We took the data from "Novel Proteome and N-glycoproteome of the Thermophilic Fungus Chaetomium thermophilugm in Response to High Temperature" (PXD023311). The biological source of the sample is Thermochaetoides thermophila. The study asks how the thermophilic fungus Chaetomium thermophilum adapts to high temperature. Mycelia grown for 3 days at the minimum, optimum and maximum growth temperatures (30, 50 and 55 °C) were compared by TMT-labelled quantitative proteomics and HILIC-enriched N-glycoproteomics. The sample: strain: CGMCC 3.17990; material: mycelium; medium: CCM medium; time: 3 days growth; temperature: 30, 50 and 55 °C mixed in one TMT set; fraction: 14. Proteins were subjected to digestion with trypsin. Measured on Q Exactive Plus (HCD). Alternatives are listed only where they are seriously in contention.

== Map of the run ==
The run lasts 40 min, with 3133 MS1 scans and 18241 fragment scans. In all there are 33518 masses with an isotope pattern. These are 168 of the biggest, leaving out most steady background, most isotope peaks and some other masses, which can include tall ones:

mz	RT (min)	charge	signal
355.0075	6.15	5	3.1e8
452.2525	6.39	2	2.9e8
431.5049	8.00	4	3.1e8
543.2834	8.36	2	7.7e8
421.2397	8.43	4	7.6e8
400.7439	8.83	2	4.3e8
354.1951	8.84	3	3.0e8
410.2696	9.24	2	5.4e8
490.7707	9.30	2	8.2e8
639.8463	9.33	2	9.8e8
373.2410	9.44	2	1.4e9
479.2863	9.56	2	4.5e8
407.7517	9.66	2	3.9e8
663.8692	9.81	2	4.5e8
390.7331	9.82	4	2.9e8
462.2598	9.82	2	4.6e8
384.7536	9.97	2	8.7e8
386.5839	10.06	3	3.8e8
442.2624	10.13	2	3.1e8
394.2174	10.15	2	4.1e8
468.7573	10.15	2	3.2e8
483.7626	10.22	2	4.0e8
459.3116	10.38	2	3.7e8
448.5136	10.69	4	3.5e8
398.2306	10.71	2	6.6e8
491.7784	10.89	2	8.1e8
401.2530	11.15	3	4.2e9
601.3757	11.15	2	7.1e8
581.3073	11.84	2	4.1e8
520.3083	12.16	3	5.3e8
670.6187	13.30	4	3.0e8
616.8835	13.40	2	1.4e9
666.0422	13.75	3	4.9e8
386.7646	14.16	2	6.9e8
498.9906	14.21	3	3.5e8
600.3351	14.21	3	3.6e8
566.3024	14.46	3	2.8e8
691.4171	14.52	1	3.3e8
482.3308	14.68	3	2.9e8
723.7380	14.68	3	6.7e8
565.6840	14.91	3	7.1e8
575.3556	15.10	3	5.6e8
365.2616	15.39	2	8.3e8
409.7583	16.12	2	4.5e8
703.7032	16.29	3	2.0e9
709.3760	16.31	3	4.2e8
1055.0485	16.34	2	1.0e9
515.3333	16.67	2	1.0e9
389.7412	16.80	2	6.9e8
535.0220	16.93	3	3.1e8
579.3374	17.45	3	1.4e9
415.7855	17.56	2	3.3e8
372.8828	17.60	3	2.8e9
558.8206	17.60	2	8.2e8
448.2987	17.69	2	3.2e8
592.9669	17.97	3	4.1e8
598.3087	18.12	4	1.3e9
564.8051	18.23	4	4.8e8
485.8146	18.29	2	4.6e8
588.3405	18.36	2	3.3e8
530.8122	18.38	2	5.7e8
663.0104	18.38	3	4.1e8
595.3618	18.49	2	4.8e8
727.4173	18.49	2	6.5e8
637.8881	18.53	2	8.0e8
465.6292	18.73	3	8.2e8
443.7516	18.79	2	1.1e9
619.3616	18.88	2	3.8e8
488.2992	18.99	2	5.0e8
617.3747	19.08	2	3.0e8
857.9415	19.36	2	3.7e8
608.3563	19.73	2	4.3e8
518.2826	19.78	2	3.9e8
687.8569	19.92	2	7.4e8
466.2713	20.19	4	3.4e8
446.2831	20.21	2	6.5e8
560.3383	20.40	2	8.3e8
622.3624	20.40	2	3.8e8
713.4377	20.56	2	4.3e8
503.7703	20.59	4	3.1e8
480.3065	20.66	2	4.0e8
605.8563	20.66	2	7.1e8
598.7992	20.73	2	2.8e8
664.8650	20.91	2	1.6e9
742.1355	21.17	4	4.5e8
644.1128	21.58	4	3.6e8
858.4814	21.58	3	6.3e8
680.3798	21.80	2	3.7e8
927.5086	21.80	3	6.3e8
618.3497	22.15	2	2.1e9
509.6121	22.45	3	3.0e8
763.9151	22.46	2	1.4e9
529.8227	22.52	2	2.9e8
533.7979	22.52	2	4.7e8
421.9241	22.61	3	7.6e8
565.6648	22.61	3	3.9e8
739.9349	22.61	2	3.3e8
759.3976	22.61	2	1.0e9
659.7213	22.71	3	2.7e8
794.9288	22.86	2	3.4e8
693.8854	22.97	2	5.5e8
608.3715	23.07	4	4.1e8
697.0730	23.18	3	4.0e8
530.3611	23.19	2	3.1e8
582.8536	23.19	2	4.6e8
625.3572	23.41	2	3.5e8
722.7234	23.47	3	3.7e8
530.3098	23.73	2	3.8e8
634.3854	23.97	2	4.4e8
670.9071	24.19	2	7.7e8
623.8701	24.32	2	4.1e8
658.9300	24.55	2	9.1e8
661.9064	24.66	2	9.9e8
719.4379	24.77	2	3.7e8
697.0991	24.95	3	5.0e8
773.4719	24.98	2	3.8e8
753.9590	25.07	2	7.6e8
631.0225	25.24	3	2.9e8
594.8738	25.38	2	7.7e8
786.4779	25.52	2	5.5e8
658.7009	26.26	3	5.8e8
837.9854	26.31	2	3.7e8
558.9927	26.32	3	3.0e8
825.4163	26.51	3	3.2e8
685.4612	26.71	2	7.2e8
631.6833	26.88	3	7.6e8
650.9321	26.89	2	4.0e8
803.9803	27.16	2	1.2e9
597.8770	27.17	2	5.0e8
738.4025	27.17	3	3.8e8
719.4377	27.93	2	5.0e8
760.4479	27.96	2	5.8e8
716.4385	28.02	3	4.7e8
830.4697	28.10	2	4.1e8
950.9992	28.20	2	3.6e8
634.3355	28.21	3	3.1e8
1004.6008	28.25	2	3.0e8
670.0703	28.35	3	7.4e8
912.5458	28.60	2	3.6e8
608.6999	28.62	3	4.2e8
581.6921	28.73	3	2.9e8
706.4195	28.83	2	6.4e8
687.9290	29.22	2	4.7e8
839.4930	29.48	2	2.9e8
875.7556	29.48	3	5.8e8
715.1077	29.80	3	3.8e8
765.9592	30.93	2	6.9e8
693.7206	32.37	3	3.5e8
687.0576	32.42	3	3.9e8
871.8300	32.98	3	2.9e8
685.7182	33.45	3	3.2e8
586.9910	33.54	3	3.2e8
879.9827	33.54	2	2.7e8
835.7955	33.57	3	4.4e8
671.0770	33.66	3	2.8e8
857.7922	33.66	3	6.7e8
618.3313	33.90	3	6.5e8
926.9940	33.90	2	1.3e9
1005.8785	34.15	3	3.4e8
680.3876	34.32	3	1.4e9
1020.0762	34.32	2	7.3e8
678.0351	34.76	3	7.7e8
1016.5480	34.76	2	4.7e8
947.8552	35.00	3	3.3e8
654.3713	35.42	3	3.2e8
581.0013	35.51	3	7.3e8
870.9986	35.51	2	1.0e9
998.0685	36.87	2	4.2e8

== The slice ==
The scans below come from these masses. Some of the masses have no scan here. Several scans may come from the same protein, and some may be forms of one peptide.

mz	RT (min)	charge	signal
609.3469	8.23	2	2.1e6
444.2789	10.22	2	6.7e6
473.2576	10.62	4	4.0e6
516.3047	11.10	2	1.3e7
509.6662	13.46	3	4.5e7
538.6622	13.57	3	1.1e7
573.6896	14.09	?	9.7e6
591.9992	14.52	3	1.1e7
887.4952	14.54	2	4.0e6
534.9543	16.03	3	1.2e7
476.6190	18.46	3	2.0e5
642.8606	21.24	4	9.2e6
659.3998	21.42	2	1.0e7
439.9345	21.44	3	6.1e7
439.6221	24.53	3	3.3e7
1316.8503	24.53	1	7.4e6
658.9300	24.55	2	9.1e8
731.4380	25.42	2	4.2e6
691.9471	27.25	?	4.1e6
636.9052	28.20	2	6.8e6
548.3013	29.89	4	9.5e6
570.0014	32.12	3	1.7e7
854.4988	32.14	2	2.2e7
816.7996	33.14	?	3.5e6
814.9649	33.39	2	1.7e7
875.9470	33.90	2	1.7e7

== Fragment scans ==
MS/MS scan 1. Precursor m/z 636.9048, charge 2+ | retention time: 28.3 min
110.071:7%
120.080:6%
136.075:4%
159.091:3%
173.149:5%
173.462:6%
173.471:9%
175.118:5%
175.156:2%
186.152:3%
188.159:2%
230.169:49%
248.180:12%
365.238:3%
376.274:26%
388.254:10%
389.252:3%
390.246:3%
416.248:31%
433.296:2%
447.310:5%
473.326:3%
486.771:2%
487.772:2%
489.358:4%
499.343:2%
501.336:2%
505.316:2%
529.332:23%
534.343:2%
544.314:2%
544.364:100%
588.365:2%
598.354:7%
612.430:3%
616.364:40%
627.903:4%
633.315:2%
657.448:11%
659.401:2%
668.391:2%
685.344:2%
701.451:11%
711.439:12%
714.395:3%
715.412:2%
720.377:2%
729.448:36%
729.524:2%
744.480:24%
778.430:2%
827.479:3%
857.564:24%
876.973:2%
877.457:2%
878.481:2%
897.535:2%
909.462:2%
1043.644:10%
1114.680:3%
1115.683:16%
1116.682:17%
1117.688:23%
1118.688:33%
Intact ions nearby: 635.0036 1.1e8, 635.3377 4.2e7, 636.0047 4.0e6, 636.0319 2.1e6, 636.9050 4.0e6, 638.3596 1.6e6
Peptide matches: {"[+229.1629]-WLSIPAK[+229.1629]": 0.99}
From: fructose-2,6-bisphosphate 2-phosphatase (CTHT_0000660, G0RYV0, Chaetomium thermophilum)
Peak labels:
544.364 y(3)+
230.169 whole tag
616.364 b(3)+
729.448 b(4)+
416.248 b(1)+
376.274 y(1)+
744.480 y(5)+
857.564 y(6)+
529.332 b(2)+
711.439 b(4)-H2O+
701.451 a(4)+
657.448 y(4)+
388.254 a(1)+
598.354 b(3)-H2O+
447.310 y(2)+
627.903 prec-H2O++
159.091 imm. W
501.336 a(2)+
897.535 b(6)+
588.365 a(3)+

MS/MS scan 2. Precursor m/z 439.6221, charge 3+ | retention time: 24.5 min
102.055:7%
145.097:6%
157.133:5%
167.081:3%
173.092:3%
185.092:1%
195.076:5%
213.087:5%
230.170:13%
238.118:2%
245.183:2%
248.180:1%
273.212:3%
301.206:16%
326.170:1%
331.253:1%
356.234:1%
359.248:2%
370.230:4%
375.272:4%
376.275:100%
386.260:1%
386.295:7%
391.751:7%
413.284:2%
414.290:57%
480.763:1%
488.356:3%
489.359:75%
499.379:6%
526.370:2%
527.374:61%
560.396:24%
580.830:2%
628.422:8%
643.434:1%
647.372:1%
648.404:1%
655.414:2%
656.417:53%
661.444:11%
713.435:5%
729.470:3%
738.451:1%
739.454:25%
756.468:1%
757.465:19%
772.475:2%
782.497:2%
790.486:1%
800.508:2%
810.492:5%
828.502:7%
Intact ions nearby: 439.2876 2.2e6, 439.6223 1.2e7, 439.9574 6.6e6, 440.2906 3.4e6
Peptide matches: {"[+229.1629]-ALLETAIK[+229.1629]": 0.99}
From: Malate dehydrogenase (CTHT_0070260, G0SHJ7, Chaetomium thermophilum)
Peak labels:
376.275 y(1)+
489.359 y(2)+
527.374 b(3)+
414.290 b(2)+
656.417 b(4)+
739.454 b(5)-H2O+
560.396 y(3)+
757.465 b(5)+
301.206 b(1)+
230.170 whole tag
661.444 y(4)+
628.422 a(4)+
386.295 a(2)+
828.502 b(6)+
102.055 imm. E
499.379 a(3)+
145.097 internal TA-CO
810.492 b(6)-H2O+
729.470 a(5)+
273.212 a(1)+
173.092 internal TA
245.183 y(2)++
800.508 a(6)+
772.475 y(5)-H2O+
359.248 y(1)-NH3+
643.434 y(4)-H2O+
790.486 y(5)+

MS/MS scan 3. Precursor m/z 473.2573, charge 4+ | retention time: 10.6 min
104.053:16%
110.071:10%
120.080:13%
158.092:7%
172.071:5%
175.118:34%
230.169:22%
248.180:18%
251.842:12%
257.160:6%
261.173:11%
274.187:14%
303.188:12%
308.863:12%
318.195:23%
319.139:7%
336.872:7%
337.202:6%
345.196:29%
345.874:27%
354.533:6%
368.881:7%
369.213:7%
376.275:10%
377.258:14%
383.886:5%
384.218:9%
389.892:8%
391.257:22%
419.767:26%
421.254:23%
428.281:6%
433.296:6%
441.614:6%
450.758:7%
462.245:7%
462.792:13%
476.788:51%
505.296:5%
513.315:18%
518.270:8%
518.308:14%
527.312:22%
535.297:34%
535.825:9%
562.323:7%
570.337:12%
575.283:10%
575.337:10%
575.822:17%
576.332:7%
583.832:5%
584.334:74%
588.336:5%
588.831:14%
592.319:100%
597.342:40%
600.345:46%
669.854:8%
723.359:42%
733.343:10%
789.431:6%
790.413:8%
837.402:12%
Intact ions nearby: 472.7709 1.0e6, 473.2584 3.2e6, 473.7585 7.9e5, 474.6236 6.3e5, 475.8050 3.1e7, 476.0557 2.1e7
Peptide matches: {"[+229.1629]-K[+229.1629]GHGNTNMGNFVR": 0.99}
From: Glucosidase 2 subunit beta (CTHT_0046400, G0S9M2, Chaetomium thermophilum)
Peak labels:
592.319 y(5)+
584.334 b(7)++
476.788 b(5)++
723.359 y(6)+
535.297 y(4)+
175.118 y(1)+
419.767 b(4)++
318.195 b(5)+++
421.254 y(3)+
391.257 b(3)++
527.312 b(6)++
230.169 whole tag
575.822 b(7)-NH3++
104.053 imm. M
518.308 b(6)-H2O++
274.187 y(2)+
120.080 imm. F
837.402 y(7)+
261.173 b(3)+++
110.071 imm. H
518.270 y(4)-NH3+
389.892 b(7)+++
669.854 b(9)-NH3++
158.092 y(1)-NH3+
319.139 internal GNF
257.160 y(2)-NH3+
172.071 internal GN

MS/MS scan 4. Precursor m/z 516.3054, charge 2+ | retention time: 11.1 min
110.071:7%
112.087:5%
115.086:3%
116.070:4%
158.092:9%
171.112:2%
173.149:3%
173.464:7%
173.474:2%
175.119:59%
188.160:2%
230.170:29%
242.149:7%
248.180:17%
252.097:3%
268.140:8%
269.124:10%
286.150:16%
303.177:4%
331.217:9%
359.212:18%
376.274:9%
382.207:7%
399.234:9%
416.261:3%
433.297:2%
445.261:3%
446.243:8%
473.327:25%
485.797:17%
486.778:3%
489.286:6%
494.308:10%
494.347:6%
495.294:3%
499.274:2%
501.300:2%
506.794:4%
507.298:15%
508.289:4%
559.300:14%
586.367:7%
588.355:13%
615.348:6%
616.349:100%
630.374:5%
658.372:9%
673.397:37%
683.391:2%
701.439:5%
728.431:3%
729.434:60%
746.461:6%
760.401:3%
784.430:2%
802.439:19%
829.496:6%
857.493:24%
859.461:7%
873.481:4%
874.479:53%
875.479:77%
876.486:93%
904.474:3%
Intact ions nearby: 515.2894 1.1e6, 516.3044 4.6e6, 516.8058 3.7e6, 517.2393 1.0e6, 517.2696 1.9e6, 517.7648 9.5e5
Peptide matches: {"[+229.1629]-ESAVLQR": 0.65}
From: Aminotransferase-like protein (CTHT_0034100, G0S642, Chaetomium thermophilum), if the peptide is right
Peak labels:
616.349 b(4)+
729.434 b(5)+
175.119 y(1)+
673.397 y(6)+
230.170 whole tag
857.493 b(6)+
359.212 b(1)+
286.150 y(2)-NH3+
507.298 prec-H2O++
588.355 a(4)+
399.234 y(3)-NH3+
331.217 a(1)+
158.092 y(1)-NH3+
446.243 b(2)+
586.367 y(5)+
242.149 internal LQ
489.286 a(3)+
829.496 a(6)+
701.439 a(5)+
112.087 imm. R-NH3
303.177 y(2)+
416.261 y(3)+
499.274 b(3)-H2O+
171.112 internal AV

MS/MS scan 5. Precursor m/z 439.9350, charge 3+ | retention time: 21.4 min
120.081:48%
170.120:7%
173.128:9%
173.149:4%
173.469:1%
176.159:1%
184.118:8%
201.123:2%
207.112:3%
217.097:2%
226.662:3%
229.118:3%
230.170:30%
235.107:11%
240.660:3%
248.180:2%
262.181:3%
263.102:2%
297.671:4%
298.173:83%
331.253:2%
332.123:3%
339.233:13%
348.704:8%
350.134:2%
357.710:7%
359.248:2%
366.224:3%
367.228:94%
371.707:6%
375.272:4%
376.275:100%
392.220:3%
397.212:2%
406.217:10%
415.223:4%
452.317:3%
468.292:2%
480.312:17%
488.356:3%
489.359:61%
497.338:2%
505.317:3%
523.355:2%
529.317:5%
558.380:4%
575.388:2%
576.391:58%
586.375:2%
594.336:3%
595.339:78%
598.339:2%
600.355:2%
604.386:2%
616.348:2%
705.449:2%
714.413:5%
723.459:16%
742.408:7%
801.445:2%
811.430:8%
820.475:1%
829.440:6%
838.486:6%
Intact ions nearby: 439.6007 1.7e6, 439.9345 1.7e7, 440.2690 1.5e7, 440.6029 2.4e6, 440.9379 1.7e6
Peptide matches: {"[+229.1629]-HIDFSLK[+229.1629]": 0.99}
From: Nicotinate-nucleotide pyrophosphorylase [carboxylating] (CTHT_0014810, G0S1U1, Chaetomium thermophilum)
Peak labels:
376.275 y(1)+
367.228 b(1)+
298.173 b(3)++
595.339 b(3)+
489.359 y(2)+
576.391 y(3)+
120.081 imm. F
230.170 whole tag
480.312 b(2)+
723.459 y(4)+
339.233 a(1)+
235.107 internal FS
406.217 b(5)-H2O++
173.128 internal SL-CO
184.118 b(1)++
811.430 b(5)-H2O+
742.408 b(4)+
829.440 b(5)+
838.486 y(5)+
371.707 b(4)++
714.413 a(4)+
558.380 y(3)-H2O+
415.223 b(5)++
229.118 internal ID
452.317 a(2)+
240.660 b(2)++
207.112 internal FS-CO
332.123 internal DFS-H2O
801.445 a(5)+
201.123 internal SL
359.248 y(1)-NH3+
217.097 internal FS-H2O
705.449 y(4)-H2O+
263.102 internal DF
350.134 internal DFS
820.475 y(5)-H2O+

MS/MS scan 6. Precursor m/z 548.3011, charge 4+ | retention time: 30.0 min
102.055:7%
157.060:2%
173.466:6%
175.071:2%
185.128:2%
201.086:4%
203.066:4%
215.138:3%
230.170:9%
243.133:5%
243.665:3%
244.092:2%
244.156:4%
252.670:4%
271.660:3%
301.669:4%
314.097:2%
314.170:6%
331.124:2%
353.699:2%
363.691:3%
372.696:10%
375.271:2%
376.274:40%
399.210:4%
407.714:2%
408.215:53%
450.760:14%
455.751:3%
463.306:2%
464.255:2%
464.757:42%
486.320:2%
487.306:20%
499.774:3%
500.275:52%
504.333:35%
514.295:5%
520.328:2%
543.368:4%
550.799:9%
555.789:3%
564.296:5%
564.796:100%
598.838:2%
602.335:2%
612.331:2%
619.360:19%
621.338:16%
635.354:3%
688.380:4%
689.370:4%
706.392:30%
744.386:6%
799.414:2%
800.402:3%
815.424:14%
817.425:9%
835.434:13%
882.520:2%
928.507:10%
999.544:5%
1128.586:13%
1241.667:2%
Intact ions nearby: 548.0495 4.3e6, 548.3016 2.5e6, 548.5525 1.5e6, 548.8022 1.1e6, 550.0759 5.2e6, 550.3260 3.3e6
Peptide matches: {"[+229.1629]-FHTEALAELLESDQK[+229.1629] picked at isotope +1": 0.99}
From: Eukaryotic peptide chain release factor subunit 1-like protein (CTHT_0023060, G0S4P5, Chaetomium thermophilum)
Peak labels:
564.796 b(8)++
408.215 b(5)++
500.275 b(7)++
464.757 b(6)++
376.274 y(1)+
504.333 y(2)+
706.392 y(4)+
487.306 y(2)-NH3+
619.360 y(3)+
621.338 b(9)++
815.424 b(5)+
835.434 y(5)+
1128.586 b(8)+
928.507 b(6)+
372.696 b(4)++
817.425 y(5)-H2O+
230.170 whole tag
102.055 imm. E
314.170 internal EAL
744.386 b(4)+
999.544 b(7)+
243.133 internal EL
514.295 b(2)+
244.156 y(2)-NH3++
399.210 b(5)-H2O++
203.066 internal SD
688.380 y(4)-H2O+
301.669 y(3)-NH3++
252.670 y(2)++
689.370 y(4)-NH3+
201.086 internal EA
555.789 b(8)-H2O++
215.138 internal EL-CO
455.751 b(6)-H2O++
363.691 b(4)-H2O++
353.699 y(4)++
175.071 internal SD-CO
1241.667 b(9)+
185.128 internal AL
244.092 internal DQ
486.320 y(2)-H2O+
331.124 internal SDQ
602.335 y(3)-NH3+
612.331 b(9)-H2O++

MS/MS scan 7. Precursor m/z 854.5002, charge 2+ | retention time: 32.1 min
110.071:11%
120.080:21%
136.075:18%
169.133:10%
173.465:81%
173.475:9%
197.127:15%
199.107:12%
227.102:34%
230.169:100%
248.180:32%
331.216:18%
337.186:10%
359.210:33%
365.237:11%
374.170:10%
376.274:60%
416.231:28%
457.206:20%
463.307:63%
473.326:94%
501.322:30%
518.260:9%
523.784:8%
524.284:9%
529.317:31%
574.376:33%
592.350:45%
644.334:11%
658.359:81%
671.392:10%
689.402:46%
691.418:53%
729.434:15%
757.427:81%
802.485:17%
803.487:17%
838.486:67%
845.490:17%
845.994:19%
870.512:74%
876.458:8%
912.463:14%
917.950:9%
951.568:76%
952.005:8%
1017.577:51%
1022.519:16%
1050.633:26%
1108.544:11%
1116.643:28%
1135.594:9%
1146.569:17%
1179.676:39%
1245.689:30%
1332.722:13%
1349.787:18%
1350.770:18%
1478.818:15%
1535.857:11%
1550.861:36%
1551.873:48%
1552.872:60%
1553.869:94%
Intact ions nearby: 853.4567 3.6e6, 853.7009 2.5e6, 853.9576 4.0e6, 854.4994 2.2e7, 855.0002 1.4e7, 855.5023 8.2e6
Peptide matches: {"[+229.1629]-EGIEVLFVESK[+229.1629]": 0.99}
From: fructose-2,6-bisphosphate 2-phosphatase (CTHT_0000660, G0RYV0, Chaetomium thermophilum)
Peak labels:
230.169 whole tag
658.359 b(4)+
757.427 b(5)+
951.568 y(6)+
870.512 b(6)+
838.486 y(5)+
463.307 y(2)+
376.274 y(1)+
691.418 y(4)+
1017.577 b(7)+
592.350 y(3)+
1179.676 y(8)+
359.210 b(1)+
529.317 b(3)+
501.322 a(3)+
1245.689 b(9)+
1116.643 b(8)+
416.231 b(2)+
1050.633 y(7)+
120.080 imm. F
845.994 prec-H2O++ isotope
1349.787 y(10)+
331.216 a(1)+
845.490 prec-H2O++
729.434 a(5)+
1332.722 b(10)+

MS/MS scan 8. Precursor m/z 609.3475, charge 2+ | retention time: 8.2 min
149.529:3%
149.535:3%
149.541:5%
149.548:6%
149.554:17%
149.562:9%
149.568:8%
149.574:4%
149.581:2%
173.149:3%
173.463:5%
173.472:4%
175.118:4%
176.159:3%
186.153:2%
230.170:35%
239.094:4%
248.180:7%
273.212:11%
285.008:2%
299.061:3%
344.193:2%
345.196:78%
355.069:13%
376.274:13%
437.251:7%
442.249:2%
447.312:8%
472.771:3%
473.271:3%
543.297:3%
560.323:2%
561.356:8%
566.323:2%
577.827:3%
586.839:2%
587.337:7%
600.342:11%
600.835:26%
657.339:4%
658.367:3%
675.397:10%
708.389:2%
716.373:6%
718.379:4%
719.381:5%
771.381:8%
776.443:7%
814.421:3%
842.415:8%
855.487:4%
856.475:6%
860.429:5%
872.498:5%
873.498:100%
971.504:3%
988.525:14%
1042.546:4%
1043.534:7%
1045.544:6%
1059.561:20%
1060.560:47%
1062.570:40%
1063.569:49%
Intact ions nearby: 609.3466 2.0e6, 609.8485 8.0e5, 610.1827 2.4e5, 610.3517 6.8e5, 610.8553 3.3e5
Peptide matches: {"[+229.1629]-DPTNNAK[+229.1629]": 0.99}
From: U3 small nucleolar ribonucleoprotein protein IMP4 (CTHT_0062900, G0SE90, Chaetomium thermophilum)
Peak labels:
873.498 y(6)+
345.196 b(1)+
230.170 whole tag
600.835 prec-NH3++
376.274 y(1)+
600.342 prec-H2O++
675.397 y(4)+
561.356 y(3)+
447.312 y(2)+
842.415 b(6)+
771.381 b(5)+
776.443 y(5)+
437.251 y(6)++
856.475 y(6)-NH3+
855.487 y(6)-H2O+
657.339 b(4)+
543.297 b(3)+
658.367 y(4)-NH3+
814.421 a(6)+
442.249 b(2)+

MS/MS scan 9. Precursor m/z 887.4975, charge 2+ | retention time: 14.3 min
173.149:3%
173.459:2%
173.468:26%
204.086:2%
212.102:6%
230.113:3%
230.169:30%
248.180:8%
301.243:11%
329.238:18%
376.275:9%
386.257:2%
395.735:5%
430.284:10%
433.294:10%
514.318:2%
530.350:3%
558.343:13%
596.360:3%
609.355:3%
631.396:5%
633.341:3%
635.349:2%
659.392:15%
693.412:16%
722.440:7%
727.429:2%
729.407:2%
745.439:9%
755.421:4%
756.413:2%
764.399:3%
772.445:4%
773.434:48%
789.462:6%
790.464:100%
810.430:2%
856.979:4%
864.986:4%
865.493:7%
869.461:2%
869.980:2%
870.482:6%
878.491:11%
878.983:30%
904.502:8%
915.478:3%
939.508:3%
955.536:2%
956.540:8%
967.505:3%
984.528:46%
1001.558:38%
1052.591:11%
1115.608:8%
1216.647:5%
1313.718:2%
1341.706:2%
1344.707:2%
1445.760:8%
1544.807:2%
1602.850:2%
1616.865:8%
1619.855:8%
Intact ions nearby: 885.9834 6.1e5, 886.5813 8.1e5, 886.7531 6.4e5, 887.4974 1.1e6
Peptide matches: {"[+229.1629]-VTQTNPNPPYGK[+229.1629]": 0.99}
From: Nicotinate-nucleotide pyrophosphorylase [carboxylating] (CTHT_0014810, G0S1U1, Chaetomium thermophilum)
Peak labels:
790.464 y(5)+
773.434 b(5)+
984.528 b(7)+
1001.558 y(7)+
230.169 whole tag
878.983 prec-NH3++
329.238 b(1)+
693.412 y(4)+
659.392 b(4)+
558.343 b(3)+
878.491 prec-H2O++
301.243 a(1)+
433.294 y(2)+
430.284 b(2)+
376.275 y(1)+
745.439 a(5)+
1445.760 y(11)+
1115.608 y(8)+
904.502 y(6)+
870.482 b(6)+
212.102 internal NP
1216.647 y(9)+
631.396 a(4)+
755.421 b(5)-H2O+
967.505 b(7)-NH3+
530.350 a(3)+
596.360 y(3)+
230.113 internal TQ
1341.706 b(10)+
756.413 b(5)-NH3+
1344.707 y(10)+

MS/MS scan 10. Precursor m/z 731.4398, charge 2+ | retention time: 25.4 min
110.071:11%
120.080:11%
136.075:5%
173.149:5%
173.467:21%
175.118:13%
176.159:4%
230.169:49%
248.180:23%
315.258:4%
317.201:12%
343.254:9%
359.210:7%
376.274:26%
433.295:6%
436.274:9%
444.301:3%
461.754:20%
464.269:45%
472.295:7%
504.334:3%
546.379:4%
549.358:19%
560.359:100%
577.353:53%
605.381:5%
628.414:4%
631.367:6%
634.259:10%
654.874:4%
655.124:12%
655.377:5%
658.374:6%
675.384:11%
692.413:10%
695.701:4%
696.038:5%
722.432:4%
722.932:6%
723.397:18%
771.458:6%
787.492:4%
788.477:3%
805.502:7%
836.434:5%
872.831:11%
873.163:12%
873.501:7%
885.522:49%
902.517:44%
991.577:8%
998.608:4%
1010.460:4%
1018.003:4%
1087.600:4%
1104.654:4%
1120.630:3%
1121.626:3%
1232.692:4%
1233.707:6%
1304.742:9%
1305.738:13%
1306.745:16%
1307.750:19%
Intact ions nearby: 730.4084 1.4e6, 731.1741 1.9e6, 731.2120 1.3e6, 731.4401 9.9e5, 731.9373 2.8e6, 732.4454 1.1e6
Peptide matches: {"[+229.1629]-SFIPIDPSK[+229.1629]": 0.99}
From: Cytoplasmic tRNA 2-thiolation protein 2 (NCS2, G0SFJ9, Chaetomium thermophilum)
Peak labels:
560.359 y(3)+
577.353 b(3)+
230.169 whole tag
885.522 y(6)+
464.269 b(2)+
902.517 b(6)+
376.274 y(1)+
549.358 a(3)+
317.201 b(1)+
675.384 y(4)+
120.080 imm. F
436.274 a(2)+
722.932 prec-H2O++ isotope
787.492 b(5)+
998.608 y(7)+
722.432 prec-H2O++
788.477 y(5)+

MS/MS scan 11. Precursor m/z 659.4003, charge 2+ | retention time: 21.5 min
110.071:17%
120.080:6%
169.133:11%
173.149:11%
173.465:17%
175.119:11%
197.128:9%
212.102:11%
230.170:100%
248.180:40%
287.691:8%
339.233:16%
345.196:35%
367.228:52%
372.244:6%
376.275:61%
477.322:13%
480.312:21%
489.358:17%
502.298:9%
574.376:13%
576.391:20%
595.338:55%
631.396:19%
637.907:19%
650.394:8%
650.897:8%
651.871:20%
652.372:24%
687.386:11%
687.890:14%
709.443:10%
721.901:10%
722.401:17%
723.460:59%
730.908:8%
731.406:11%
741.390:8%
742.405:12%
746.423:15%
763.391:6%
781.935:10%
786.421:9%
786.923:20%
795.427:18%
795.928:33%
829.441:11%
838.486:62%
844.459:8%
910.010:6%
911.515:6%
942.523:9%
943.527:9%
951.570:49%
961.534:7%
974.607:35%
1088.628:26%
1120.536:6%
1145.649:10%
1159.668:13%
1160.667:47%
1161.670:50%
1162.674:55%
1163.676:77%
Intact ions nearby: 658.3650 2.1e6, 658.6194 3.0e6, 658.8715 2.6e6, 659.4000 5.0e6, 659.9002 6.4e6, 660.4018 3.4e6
Same neutral mass as scan 5, at another charge and at about the same time. Shared peaks include that scan's b(3)+, b(4)+, b(5)+, y(1)+, y(2)+, y(3)+, y(4)+ and y(5)+.
Peptide matches: {"[+229.1629]-HIDFSLK[+229.1629]": 0.99}
From: Nicotinate-nucleotide pyrophosphorylase [carboxylating] (CTHT_0014810, G0S1U1, Chaetomium thermophilum)
Peak labels:
230.170 whole tag
838.486 y(5)+
376.275 y(1)+
723.460 y(4)+
595.338 b(3)+
367.228 b(1)+
951.570 y(6)+
480.312 b(2)+
576.391 y(3)+
110.071 imm. H
489.358 y(2)+
339.233 a(1)+
742.405 b(4)+
829.441 b(5)+
943.527 b(6)+ isotope
942.523 b(6)+
650.897 prec-H2O++ isotope
650.394 prec-H2O++
120.080 imm. F

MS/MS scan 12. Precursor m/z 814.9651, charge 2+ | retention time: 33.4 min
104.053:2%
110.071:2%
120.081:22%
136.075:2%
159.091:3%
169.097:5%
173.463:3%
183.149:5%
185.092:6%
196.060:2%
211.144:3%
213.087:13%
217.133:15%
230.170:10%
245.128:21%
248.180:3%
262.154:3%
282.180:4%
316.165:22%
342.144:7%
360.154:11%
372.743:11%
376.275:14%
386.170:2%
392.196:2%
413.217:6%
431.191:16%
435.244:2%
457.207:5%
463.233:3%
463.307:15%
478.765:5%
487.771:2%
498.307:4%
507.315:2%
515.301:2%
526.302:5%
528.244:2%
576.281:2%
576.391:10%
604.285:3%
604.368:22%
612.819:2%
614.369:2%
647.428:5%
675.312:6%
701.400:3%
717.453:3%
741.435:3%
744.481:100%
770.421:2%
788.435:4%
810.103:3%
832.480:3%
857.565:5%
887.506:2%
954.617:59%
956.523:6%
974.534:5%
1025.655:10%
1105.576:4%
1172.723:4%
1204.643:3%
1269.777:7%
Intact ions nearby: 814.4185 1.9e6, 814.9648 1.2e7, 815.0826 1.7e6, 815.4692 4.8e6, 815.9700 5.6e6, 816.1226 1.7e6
Peptide matches: {"DPFPFAPIPALSK[+229.1629]": 0.99}
From: TRAM, LAG1 and CLN8 domain-containing protein (CTHT_0003270, G0RZK4, Chaetomium thermophilum)
Peak labels:
744.481 y(5)+
954.617 y(7)+
316.165 internal PFA
120.081 imm. F
245.128 internal PF
217.133 internal PF-CO
463.307 y(2)+
376.275 y(1)+
213.087 b(2)+
360.154 b(3)+
576.391 y(3)+
1025.655 y(8)+
230.170 whole tag
1269.777 y(10)+
342.144 b(3)-H2O+
185.092 a(2)+
413.217 internal PFAP
675.312 b(6)+
169.097 internal AP
857.565 y(6)+
457.207 b(4)+
526.302 internal PFAPI
183.149 internal PI-CO
647.428 y(4)+
282.180 internal API
1172.723 y(9)+
463.233 internal FPFA
211.144 internal PI
392.196 internal FPF

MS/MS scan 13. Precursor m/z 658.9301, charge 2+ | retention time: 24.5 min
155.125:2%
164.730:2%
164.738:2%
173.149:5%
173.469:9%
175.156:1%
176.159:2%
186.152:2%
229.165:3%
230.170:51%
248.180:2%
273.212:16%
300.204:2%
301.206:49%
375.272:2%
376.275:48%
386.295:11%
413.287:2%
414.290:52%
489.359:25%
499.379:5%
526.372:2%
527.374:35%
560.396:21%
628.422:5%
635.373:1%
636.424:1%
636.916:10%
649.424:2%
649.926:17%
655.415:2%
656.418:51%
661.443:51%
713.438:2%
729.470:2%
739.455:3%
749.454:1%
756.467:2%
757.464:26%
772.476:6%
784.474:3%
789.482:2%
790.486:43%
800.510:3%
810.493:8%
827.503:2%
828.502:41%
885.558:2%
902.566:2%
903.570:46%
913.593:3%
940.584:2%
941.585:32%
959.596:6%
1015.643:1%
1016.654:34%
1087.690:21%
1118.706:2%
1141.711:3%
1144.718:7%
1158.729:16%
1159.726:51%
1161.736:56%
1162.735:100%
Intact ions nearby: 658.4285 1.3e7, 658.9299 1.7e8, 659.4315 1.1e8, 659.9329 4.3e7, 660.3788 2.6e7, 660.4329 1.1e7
The same neutral mass as scan 2, at another charge and at about the same time. Recurring here: scan 2's b(4)+, b(5)+, b(6)+, y(1)+, y(2)+, y(3)+, y(4)+ and y(5)+.
Peptide matches: {"[+229.1629]-ALLETAIK[+229.1629]": 0.99}
From: Malate dehydrogenase (CTHT_0070260, G0SHJ7, Chaetomium thermophilum)
Peak labels:
414.290 b(2)+
661.443 y(4)+
656.418 b(4)+
230.170 whole tag
301.206 b(1)+
376.275 y(1)+
903.570 y(6)+
790.486 y(5)+
828.502 b(6)+
527.374 b(3)+
1016.654 y(7)+
941.585 b(7)+
757.464 b(5)+
489.359 y(2)+
560.396 y(3)+
649.926 prec-H2O++
273.212 a(1)+
386.295 a(2)+
810.493 b(6)-H2O+
772.476 y(5)-H2O+
499.379 a(3)+
628.422 a(4)+
800.510 a(6)+
739.455 b(5)-H2O+
913.593 a(7)+
729.470 a(5)+
885.558 y(6)-H2O+

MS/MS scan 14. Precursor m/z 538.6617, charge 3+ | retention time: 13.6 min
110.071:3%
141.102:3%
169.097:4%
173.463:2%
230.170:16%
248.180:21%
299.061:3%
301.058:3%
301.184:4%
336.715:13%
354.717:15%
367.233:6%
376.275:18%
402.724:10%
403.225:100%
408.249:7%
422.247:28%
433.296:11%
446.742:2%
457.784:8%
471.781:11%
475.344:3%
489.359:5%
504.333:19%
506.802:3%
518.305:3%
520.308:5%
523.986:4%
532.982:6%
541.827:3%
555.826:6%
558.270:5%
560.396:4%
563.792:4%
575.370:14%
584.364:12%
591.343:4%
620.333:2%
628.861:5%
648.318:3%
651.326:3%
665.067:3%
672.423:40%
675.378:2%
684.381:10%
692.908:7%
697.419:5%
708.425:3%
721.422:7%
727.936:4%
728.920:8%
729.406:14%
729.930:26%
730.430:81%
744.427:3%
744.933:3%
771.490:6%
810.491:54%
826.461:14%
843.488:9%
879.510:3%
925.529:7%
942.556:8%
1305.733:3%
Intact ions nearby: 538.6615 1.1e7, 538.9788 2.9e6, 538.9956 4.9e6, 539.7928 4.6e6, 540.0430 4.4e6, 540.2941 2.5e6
Peptide matches: {"[+229.1629]-TNRLEVPAAGK[+229.1629]": 0.99}
From: Uncharacterized protein (CTHT_0050330, G0SD06, Chaetomium thermophilum)
Peak labels:
672.423 y(5)+
422.247 b(5)++
504.333 y(3)+
376.275 y(1)+
230.170 whole tag
826.461 b(5)-NH3+
575.370 y(4)+
336.715 y(5)++
433.296 y(2)+
471.781 b(6)++
843.488 b(5)+
942.556 b(6)+
925.529 b(6)-NH3+
555.826 b(8)++
532.982 prec-NH3+++
771.490 y(6)+
520.308 b(7)++
697.419 b(4)-NH3+
591.343 b(9)++
301.184 b(3)++

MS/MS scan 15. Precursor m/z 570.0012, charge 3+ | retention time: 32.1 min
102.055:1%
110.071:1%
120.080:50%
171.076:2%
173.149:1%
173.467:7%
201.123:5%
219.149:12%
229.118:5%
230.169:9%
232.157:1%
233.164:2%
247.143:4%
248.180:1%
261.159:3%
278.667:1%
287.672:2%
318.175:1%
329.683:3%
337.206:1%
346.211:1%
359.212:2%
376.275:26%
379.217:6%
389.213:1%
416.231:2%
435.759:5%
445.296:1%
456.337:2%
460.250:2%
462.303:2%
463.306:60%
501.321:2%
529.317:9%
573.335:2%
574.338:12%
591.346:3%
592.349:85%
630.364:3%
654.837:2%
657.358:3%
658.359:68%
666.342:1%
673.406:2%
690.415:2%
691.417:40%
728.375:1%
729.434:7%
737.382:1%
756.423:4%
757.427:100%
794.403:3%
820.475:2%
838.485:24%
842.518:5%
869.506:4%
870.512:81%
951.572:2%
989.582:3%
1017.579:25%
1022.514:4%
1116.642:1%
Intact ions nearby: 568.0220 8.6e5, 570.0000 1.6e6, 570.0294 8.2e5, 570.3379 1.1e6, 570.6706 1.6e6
The same neutral mass as scan 7, in a different charge state and at about the same time. Recurring here: that scan's b(7)+, b(8)+, y(1)+, y(2)+, y(3)+, y(4)+, y(5)+ and y(6)+.
Peptide matches: {"[+229.1629]-EGIEVLFVESK[+229.1629]": 0.99}
From: fructose-2,6-bisphosphate 2-phosphatase (CTHT_0000660, G0RYV0, Chaetomium thermophilum)
Peak labels:
757.427 b(5)+
592.349 y(3)+
870.512 b(6)+
658.359 b(4)+
463.306 y(2)+
120.080 imm. F
691.417 y(4)+
376.275 y(1)+
1017.579 b(7)+
838.485 y(5)+
574.338 y(3)-H2O+
219.149 internal FV-CO
529.317 b(3)+
230.169 whole tag
729.434 a(5)+
842.518 a(6)+
229.118 internal EV
201.123 internal EV-CO
247.143 internal FV
989.582 a(7)+
630.364 a(4)+
261.159 internal LF
233.164 internal LF-CO
951.572 y(6)+
501.321 a(3)+
416.231 b(2)+
820.475 y(5)-H2O+
359.212 b(1)+
287.672 y(3)-H2O++
673.406 y(4)-H2O+
102.055 imm. E
232.157 y(2)++
445.296 y(2)-H2O+
1116.642 b(8)+
346.211 y(4)++
337.206 y(4)-H2O++

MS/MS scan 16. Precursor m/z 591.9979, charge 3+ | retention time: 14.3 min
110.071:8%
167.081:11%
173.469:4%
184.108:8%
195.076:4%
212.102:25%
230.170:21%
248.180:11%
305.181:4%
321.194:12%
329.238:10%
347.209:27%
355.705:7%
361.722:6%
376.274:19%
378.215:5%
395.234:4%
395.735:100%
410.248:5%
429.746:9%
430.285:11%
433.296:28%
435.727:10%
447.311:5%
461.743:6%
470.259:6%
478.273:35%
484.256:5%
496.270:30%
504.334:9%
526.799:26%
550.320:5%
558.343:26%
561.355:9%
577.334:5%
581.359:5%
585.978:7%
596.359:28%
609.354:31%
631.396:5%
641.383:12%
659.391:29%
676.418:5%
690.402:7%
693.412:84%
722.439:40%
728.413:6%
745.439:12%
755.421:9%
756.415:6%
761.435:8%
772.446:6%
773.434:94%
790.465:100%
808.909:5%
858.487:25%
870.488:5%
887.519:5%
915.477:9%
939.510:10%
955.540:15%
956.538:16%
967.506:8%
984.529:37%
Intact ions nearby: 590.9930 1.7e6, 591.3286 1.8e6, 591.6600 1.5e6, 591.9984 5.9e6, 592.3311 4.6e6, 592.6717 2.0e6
The same neutral mass as scan 9, at another charge and at about the same time. The peaks in common include that scan's b(5)+, b(6)+, b(7)+, y(1)+, y(2)+, y(3)+, y(4)+ and y(5)+.
Peptide matches: {"[+229.1629]-VTQTNPNPPYGK[+229.1629]": 0.99}
From: Nicotinate-nucleotide pyrophosphorylase [carboxylating] (CTHT_0014810, G0S1U1, Chaetomium thermophilum)
Peak labels:
395.735 y(5)++
790.465 y(5)+
773.434 b(5)+
693.412 y(4)+
984.529 b(7)+
659.391 b(4)+
596.359 y(3)+
433.296 y(2)+
347.209 y(4)++
558.343 b(3)+
212.102 internal NP
230.170 whole tag
376.274 y(1)+
956.538 a(7)+
745.439 a(5)+
641.383 b(4)-H2O+
430.285 b(2)+
329.238 b(1)+
755.421 b(5)-H2O+
967.506 b(7)-NH3+
184.108 internal NP-CO
870.488 b(6)+
631.396 a(4)+

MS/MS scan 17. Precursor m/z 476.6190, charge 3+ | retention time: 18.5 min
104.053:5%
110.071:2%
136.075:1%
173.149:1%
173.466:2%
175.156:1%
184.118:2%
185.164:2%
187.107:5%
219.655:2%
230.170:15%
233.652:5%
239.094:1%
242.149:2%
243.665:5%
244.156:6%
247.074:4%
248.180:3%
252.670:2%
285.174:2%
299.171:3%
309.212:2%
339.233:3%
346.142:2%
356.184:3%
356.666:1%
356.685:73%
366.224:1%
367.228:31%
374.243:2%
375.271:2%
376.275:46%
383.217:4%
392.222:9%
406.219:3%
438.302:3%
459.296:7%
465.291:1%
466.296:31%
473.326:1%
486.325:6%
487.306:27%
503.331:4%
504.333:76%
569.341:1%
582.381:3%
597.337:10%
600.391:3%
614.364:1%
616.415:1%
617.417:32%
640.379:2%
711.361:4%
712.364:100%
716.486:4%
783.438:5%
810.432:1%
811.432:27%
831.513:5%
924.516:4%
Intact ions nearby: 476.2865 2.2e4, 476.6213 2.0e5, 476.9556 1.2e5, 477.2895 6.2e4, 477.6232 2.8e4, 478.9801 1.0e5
Peptide matches: {"[+229.1629]-HVMDVLQK[+229.1629]": 0.99}
From: Aminotransferase-like protein (CTHT_0034100, G0S642, Chaetomium thermophilum)
Peak labels:
712.364 b(4)+
504.333 y(2)+
356.685 b(4)++
376.275 y(1)+
617.417 y(3)+
466.296 b(2)+
367.228 b(1)+
811.432 b(5)+
487.306 y(2)-NH3+
230.170 whole tag
597.337 b(3)+
244.156 y(2)-NH3++
486.325 y(2)-H2O+
783.438 a(5)+
104.053 imm. M
233.652 b(2)++
831.513 y(5)+
716.486 y(4)+
924.516 b(6)+
247.074 internal MD
299.171 b(3)++
406.219 b(5)++
339.233 a(1)+
600.391 y(3)-NH3+
438.302 a(2)+
309.212 y(3)++
346.142 internal VMD
242.149 internal LQ
252.670 y(2)++
110.071 imm. H
184.118 b(1)++
569.341 a(3)+

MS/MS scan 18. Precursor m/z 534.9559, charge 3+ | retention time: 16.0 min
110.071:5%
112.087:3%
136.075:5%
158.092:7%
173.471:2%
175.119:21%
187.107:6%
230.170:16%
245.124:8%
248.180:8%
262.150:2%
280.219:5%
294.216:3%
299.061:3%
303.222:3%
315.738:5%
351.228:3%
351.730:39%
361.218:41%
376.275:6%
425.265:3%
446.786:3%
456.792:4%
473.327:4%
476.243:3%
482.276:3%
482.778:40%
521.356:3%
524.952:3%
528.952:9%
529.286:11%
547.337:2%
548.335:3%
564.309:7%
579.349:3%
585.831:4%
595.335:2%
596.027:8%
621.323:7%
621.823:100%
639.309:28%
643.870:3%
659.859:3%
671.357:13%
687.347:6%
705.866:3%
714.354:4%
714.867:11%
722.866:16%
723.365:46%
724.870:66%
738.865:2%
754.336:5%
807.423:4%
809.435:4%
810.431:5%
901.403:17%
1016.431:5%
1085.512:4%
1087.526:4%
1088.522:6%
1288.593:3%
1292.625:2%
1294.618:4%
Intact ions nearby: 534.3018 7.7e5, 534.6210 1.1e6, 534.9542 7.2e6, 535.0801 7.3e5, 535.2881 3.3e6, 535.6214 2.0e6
Peptide matches: {"[+229.1629]-K[+229.1629]DFDYDVSR": 0.99}
From: U3 small nucleolar ribonucleoprotein protein IMP4 (CTHT_0062900, G0SE90, Chaetomium thermophilum)
Peak labels:
621.823 b(6)++
361.218 y(3)+
482.778 b(4)++
351.730 b(2)++
639.309 y(5)+
175.119 y(1)+
901.403 y(7)+
230.170 whole tag
671.357 b(7)++
714.867 b(8)++
529.286 prec-H2O+++ isotope
528.952 prec-H2O+++
245.124 y(2)-NH3+
564.309 b(5)++
158.092 y(1)-NH3+
187.107 internal VS
1016.431 y(8)+
754.336 y(6)+
136.075 imm. Y
294.216 b(1)++
476.243 y(4)+
112.087 imm. R-NH3
705.866 b(8)-H2O++
425.265 b(3)++
262.150 y(2)+

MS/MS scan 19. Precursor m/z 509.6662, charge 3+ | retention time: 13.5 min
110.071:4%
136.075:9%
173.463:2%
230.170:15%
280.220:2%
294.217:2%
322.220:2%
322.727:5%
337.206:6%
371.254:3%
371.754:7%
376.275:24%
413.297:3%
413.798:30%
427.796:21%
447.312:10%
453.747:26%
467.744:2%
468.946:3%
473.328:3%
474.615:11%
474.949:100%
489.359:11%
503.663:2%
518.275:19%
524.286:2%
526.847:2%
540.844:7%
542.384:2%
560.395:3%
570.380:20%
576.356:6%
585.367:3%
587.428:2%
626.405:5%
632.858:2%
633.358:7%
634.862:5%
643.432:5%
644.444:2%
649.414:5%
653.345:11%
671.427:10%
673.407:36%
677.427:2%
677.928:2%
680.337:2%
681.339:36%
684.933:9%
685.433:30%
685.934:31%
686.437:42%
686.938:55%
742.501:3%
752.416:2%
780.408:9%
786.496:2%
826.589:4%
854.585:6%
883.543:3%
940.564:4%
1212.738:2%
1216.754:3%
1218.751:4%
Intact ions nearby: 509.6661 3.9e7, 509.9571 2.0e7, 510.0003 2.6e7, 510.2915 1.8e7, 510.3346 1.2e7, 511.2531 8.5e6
Peptide matches: {"[+229.1629]-K[+229.1629]GPLPEAK[+229.1629]": 0.99}
From: TRAM, LAG1 and CLN8 domain-containing protein (CTHT_0003270, G0RZK4, Chaetomium thermophilum)
Peak labels:
673.407 y(4)+
376.275 y(1)+
427.796 b(4)++
230.170 whole tag
447.312 y(2)+
540.844 b(6)++
576.356 y(3)+
854.585 b(4)+
337.206 y(4)++
322.727 b(2)++
940.564 y(7)+
826.589 a(4)+
371.254 b(3)++
883.543 y(6)+
587.428 b(1)+
294.217 b(1)++
503.663 prec-H2O+++
786.496 y(5)+
644.444 b(2)+

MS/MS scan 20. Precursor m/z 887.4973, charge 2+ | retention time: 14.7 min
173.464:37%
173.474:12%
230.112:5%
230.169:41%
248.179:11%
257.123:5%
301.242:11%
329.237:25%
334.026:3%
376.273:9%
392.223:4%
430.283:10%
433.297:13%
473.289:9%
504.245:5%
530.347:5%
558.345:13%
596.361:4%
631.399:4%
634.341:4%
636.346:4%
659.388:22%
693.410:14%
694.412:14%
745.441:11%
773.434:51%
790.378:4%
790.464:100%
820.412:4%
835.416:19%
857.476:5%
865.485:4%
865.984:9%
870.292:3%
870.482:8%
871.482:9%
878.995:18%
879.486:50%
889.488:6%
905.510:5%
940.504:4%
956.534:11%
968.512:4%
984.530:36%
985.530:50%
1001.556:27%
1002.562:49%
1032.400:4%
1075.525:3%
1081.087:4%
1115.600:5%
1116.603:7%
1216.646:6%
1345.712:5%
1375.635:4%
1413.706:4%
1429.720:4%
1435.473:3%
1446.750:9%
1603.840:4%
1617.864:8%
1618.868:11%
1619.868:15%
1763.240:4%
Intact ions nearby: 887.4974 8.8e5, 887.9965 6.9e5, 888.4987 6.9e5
Same precursor as scan 9 and at about the same time. Recurring here: scan 9's y(1)+, y(2)+, y(3)+, y(4)+, y(5)+, y(7)+, y(8)+ and y(9)+.
Peptide matches: {"[+229.1629]-VTQTNPNPPYGK[+229.1629]": 0.99}
From: Nicotinate-nucleotide pyrophosphorylase [carboxylating] (CTHT_0014810, G0S1U1, Chaetomium thermophilum)
Peak labels:
790.464 y(5)+
773.434 b(5)+
230.169 whole tag
984.530 b(7)+
1001.556 y(7)+
329.237 b(1)+
659.388 b(4)+
878.995 prec-NH3++
693.410 y(4)+
433.297 y(2)+
558.345 b(3)+
745.441 a(5)+
301.242 a(1)+
956.534 a(7)+
430.283 b(2)+
376.273 y(1)+
870.482 b(6)+
1116.603 y(8)+ isotope
1216.646 y(9)+
530.347 a(3)+
1115.600 y(8)+
230.112 internal TQ
631.399 a(4)+
596.361 y(3)+

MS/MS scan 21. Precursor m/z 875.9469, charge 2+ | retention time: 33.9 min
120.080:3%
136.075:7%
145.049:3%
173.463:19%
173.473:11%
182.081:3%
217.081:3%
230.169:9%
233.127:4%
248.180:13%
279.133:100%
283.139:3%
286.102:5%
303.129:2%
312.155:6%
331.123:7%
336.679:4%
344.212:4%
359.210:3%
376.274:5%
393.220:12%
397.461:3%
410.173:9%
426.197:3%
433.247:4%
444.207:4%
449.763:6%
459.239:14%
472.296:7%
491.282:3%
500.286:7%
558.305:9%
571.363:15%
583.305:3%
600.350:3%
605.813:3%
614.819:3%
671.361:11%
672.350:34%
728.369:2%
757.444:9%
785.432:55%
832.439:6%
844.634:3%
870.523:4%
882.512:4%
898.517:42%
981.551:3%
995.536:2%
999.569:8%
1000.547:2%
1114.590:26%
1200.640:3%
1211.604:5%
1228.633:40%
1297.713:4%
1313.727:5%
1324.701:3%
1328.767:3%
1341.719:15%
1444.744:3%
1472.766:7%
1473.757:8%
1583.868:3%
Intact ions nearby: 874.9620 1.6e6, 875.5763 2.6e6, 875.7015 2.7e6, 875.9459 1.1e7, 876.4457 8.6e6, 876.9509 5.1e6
Peptide matches: {"[+229.1629]-NDVNLLTDNIMPY": 0.99}
From: Nicotinate-nucleotide pyrophosphorylase [carboxylating] (CTHT_0014810, G0S1U1, Chaetomium thermophilum)
Peak labels:
279.133 y(2)+
785.432 b(5)+
898.517 b(6)+
1228.633 b(9)+
672.350 b(4)+
1114.590 b(8)+
1341.719 b(10)+
459.239 b(2)+
410.173 y(3)+
558.305 b(3)+
757.444 a(5)+
230.169 whole tag
999.569 b(7)+
1473.757 b(11)+ isotope
331.123 internal TDN
1472.766 b(11)+
136.075 imm. Y
1313.727 a(10)+
1211.604 b(9)-NH3+
870.523 a(6)+
344.212 b(1)+
444.207 internal LTDN
182.081 y(1)+
1324.701 b(10)-NH3+
217.081 internal TD
1200.640 a(9)+
981.551 b(7)-H2O+

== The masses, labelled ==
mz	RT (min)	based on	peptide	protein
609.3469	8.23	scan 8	[+229.1629]-DPTNNAK[+229.1629]	U3 small nucleolar ribonucleoprotein protein IMP4 (G0SE90)
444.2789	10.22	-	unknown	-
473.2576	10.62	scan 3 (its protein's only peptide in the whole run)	[+229.1629]-K[+229.1629]GHGNTNMGNFVR	Glucosidase 2 subunit beta (G0S9M2) (rests on one peptide)
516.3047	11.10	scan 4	[+229.1629]-ESAVLQR (uncertain)	Aminotransferase-like protein (G0S642), if the peptide is right
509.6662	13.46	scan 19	[+229.1629]-K[+229.1629]GPLPEAK[+229.1629]	TRAM, LAG1 and CLN8 domain-containing protein (G0RZK4)
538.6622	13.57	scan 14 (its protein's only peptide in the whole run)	[+229.1629]-TNRLEVPAAGK[+229.1629]	Uncharacterized protein (G0SD06) (rests on one peptide)
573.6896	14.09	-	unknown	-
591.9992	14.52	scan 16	[+229.1629]-VTQTNPNPPYGK[+229.1629]	Nicotinate-nucleotide pyrophosphorylase [carboxylating] (G0S1U1)
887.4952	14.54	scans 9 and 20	[+229.1629]-VTQTNPNPPYGK[+229.1629]	Nicotinate-nucleotide pyrophosphorylase [carboxylating] (G0S1U1)
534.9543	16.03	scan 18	[+229.1629]-K[+229.1629]DFDYDVSR	U3 small nucleolar ribonucleoprotein protein IMP4 (G0SE90)
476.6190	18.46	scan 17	[+229.1629]-HVMDVLQK[+229.1629]	Aminotransferase-like protein (G0S642)
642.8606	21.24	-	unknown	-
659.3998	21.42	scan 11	[+229.1629]-HIDFSLK[+229.1629]	Nicotinate-nucleotide pyrophosphorylase [carboxylating] (G0S1U1)
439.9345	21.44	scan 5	[+229.1629]-HIDFSLK[+229.1629]	Nicotinate-nucleotide pyrophosphorylase [carboxylating] (G0S1U1)
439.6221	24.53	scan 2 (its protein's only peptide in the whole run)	[+229.1629]-ALLETAIK[+229.1629]	Malate dehydrogenase (G0SHJ7) (rests on one peptide)
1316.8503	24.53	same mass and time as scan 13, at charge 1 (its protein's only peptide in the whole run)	[+229.1629]-ALLETAIK[+229.1629]	Malate dehydrogenase (G0SHJ7) (rests on one peptide)
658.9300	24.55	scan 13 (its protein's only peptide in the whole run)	[+229.1629]-ALLETAIK[+229.1629]	Malate dehydrogenase (G0SHJ7) (rests on one peptide)
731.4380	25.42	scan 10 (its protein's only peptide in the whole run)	[+229.1629]-SFIPIDPSK[+229.1629]	NCS2 (rests on one peptide)
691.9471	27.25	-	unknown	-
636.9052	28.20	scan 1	[+229.1629]-WLSIPAK[+229.1629]	fructose-2,6-bisphosphate 2-phosphatase (G0RYV0)
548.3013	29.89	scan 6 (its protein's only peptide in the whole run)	[+229.1629]-FHTEALAELLESDQK[+229.1629] picked at isotope +1	Eukaryotic peptide chain release factor subunit 1-like protein (G0S4P5) (rests on one peptide)
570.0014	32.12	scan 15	[+229.1629]-EGIEVLFVESK[+229.1629]	fructose-2,6-bisphosphate 2-phosphatase (G0RYV0)
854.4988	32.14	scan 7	[+229.1629]-EGIEVLFVESK[+229.1629]	fructose-2,6-bisphosphate 2-phosphatase (G0RYV0)
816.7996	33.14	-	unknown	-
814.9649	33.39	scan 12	DPFPFAPIPALSK[+229.1629]	TRAM, LAG1 and CLN8 domain-containing protein (G0RZK4)
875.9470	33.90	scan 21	[+229.1629]-NDVNLLTDNIMPY	Nicotinate-nucleotide pyrophosphorylase [carboxylating] (G0S1U1)

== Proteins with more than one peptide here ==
- Scans 1, 7 and 15: 2 peptides of fructose-2,6-bisphosphate 2-phosphatase (CTHT_0000660, G0RYV0, Chaetomium thermophilum). These scans cover residues 42-48 and 124-134 of its 444 residues.
- Scans 5, 9, 11, 16, 20 and 21: 3 peptides of Nicotinate-nucleotide pyrophosphorylase [carboxylating] (CTHT_0014810, G0S1U1, Chaetomium thermophilum). These scans cover residues 540-551, 735-747 and 1176-1182 of its 1194 residues.
- Scans 8 and 18: 2 peptides of U3 small nucleolar ribonucleoprotein protein IMP4 (CTHT_0062900, G0SE90, Chaetomium thermophilum). These scans cover residues 54-62 and 216-222 of its 297 residues.
- Scans 12 and 19: 2 peptides of TRAM, LAG1 and CLN8 domain-containing protein (CTHT_0003270, G0RZK4, Chaetomium thermophilum). These scans cover residues 3-15 and 311-318 of its 352 residues.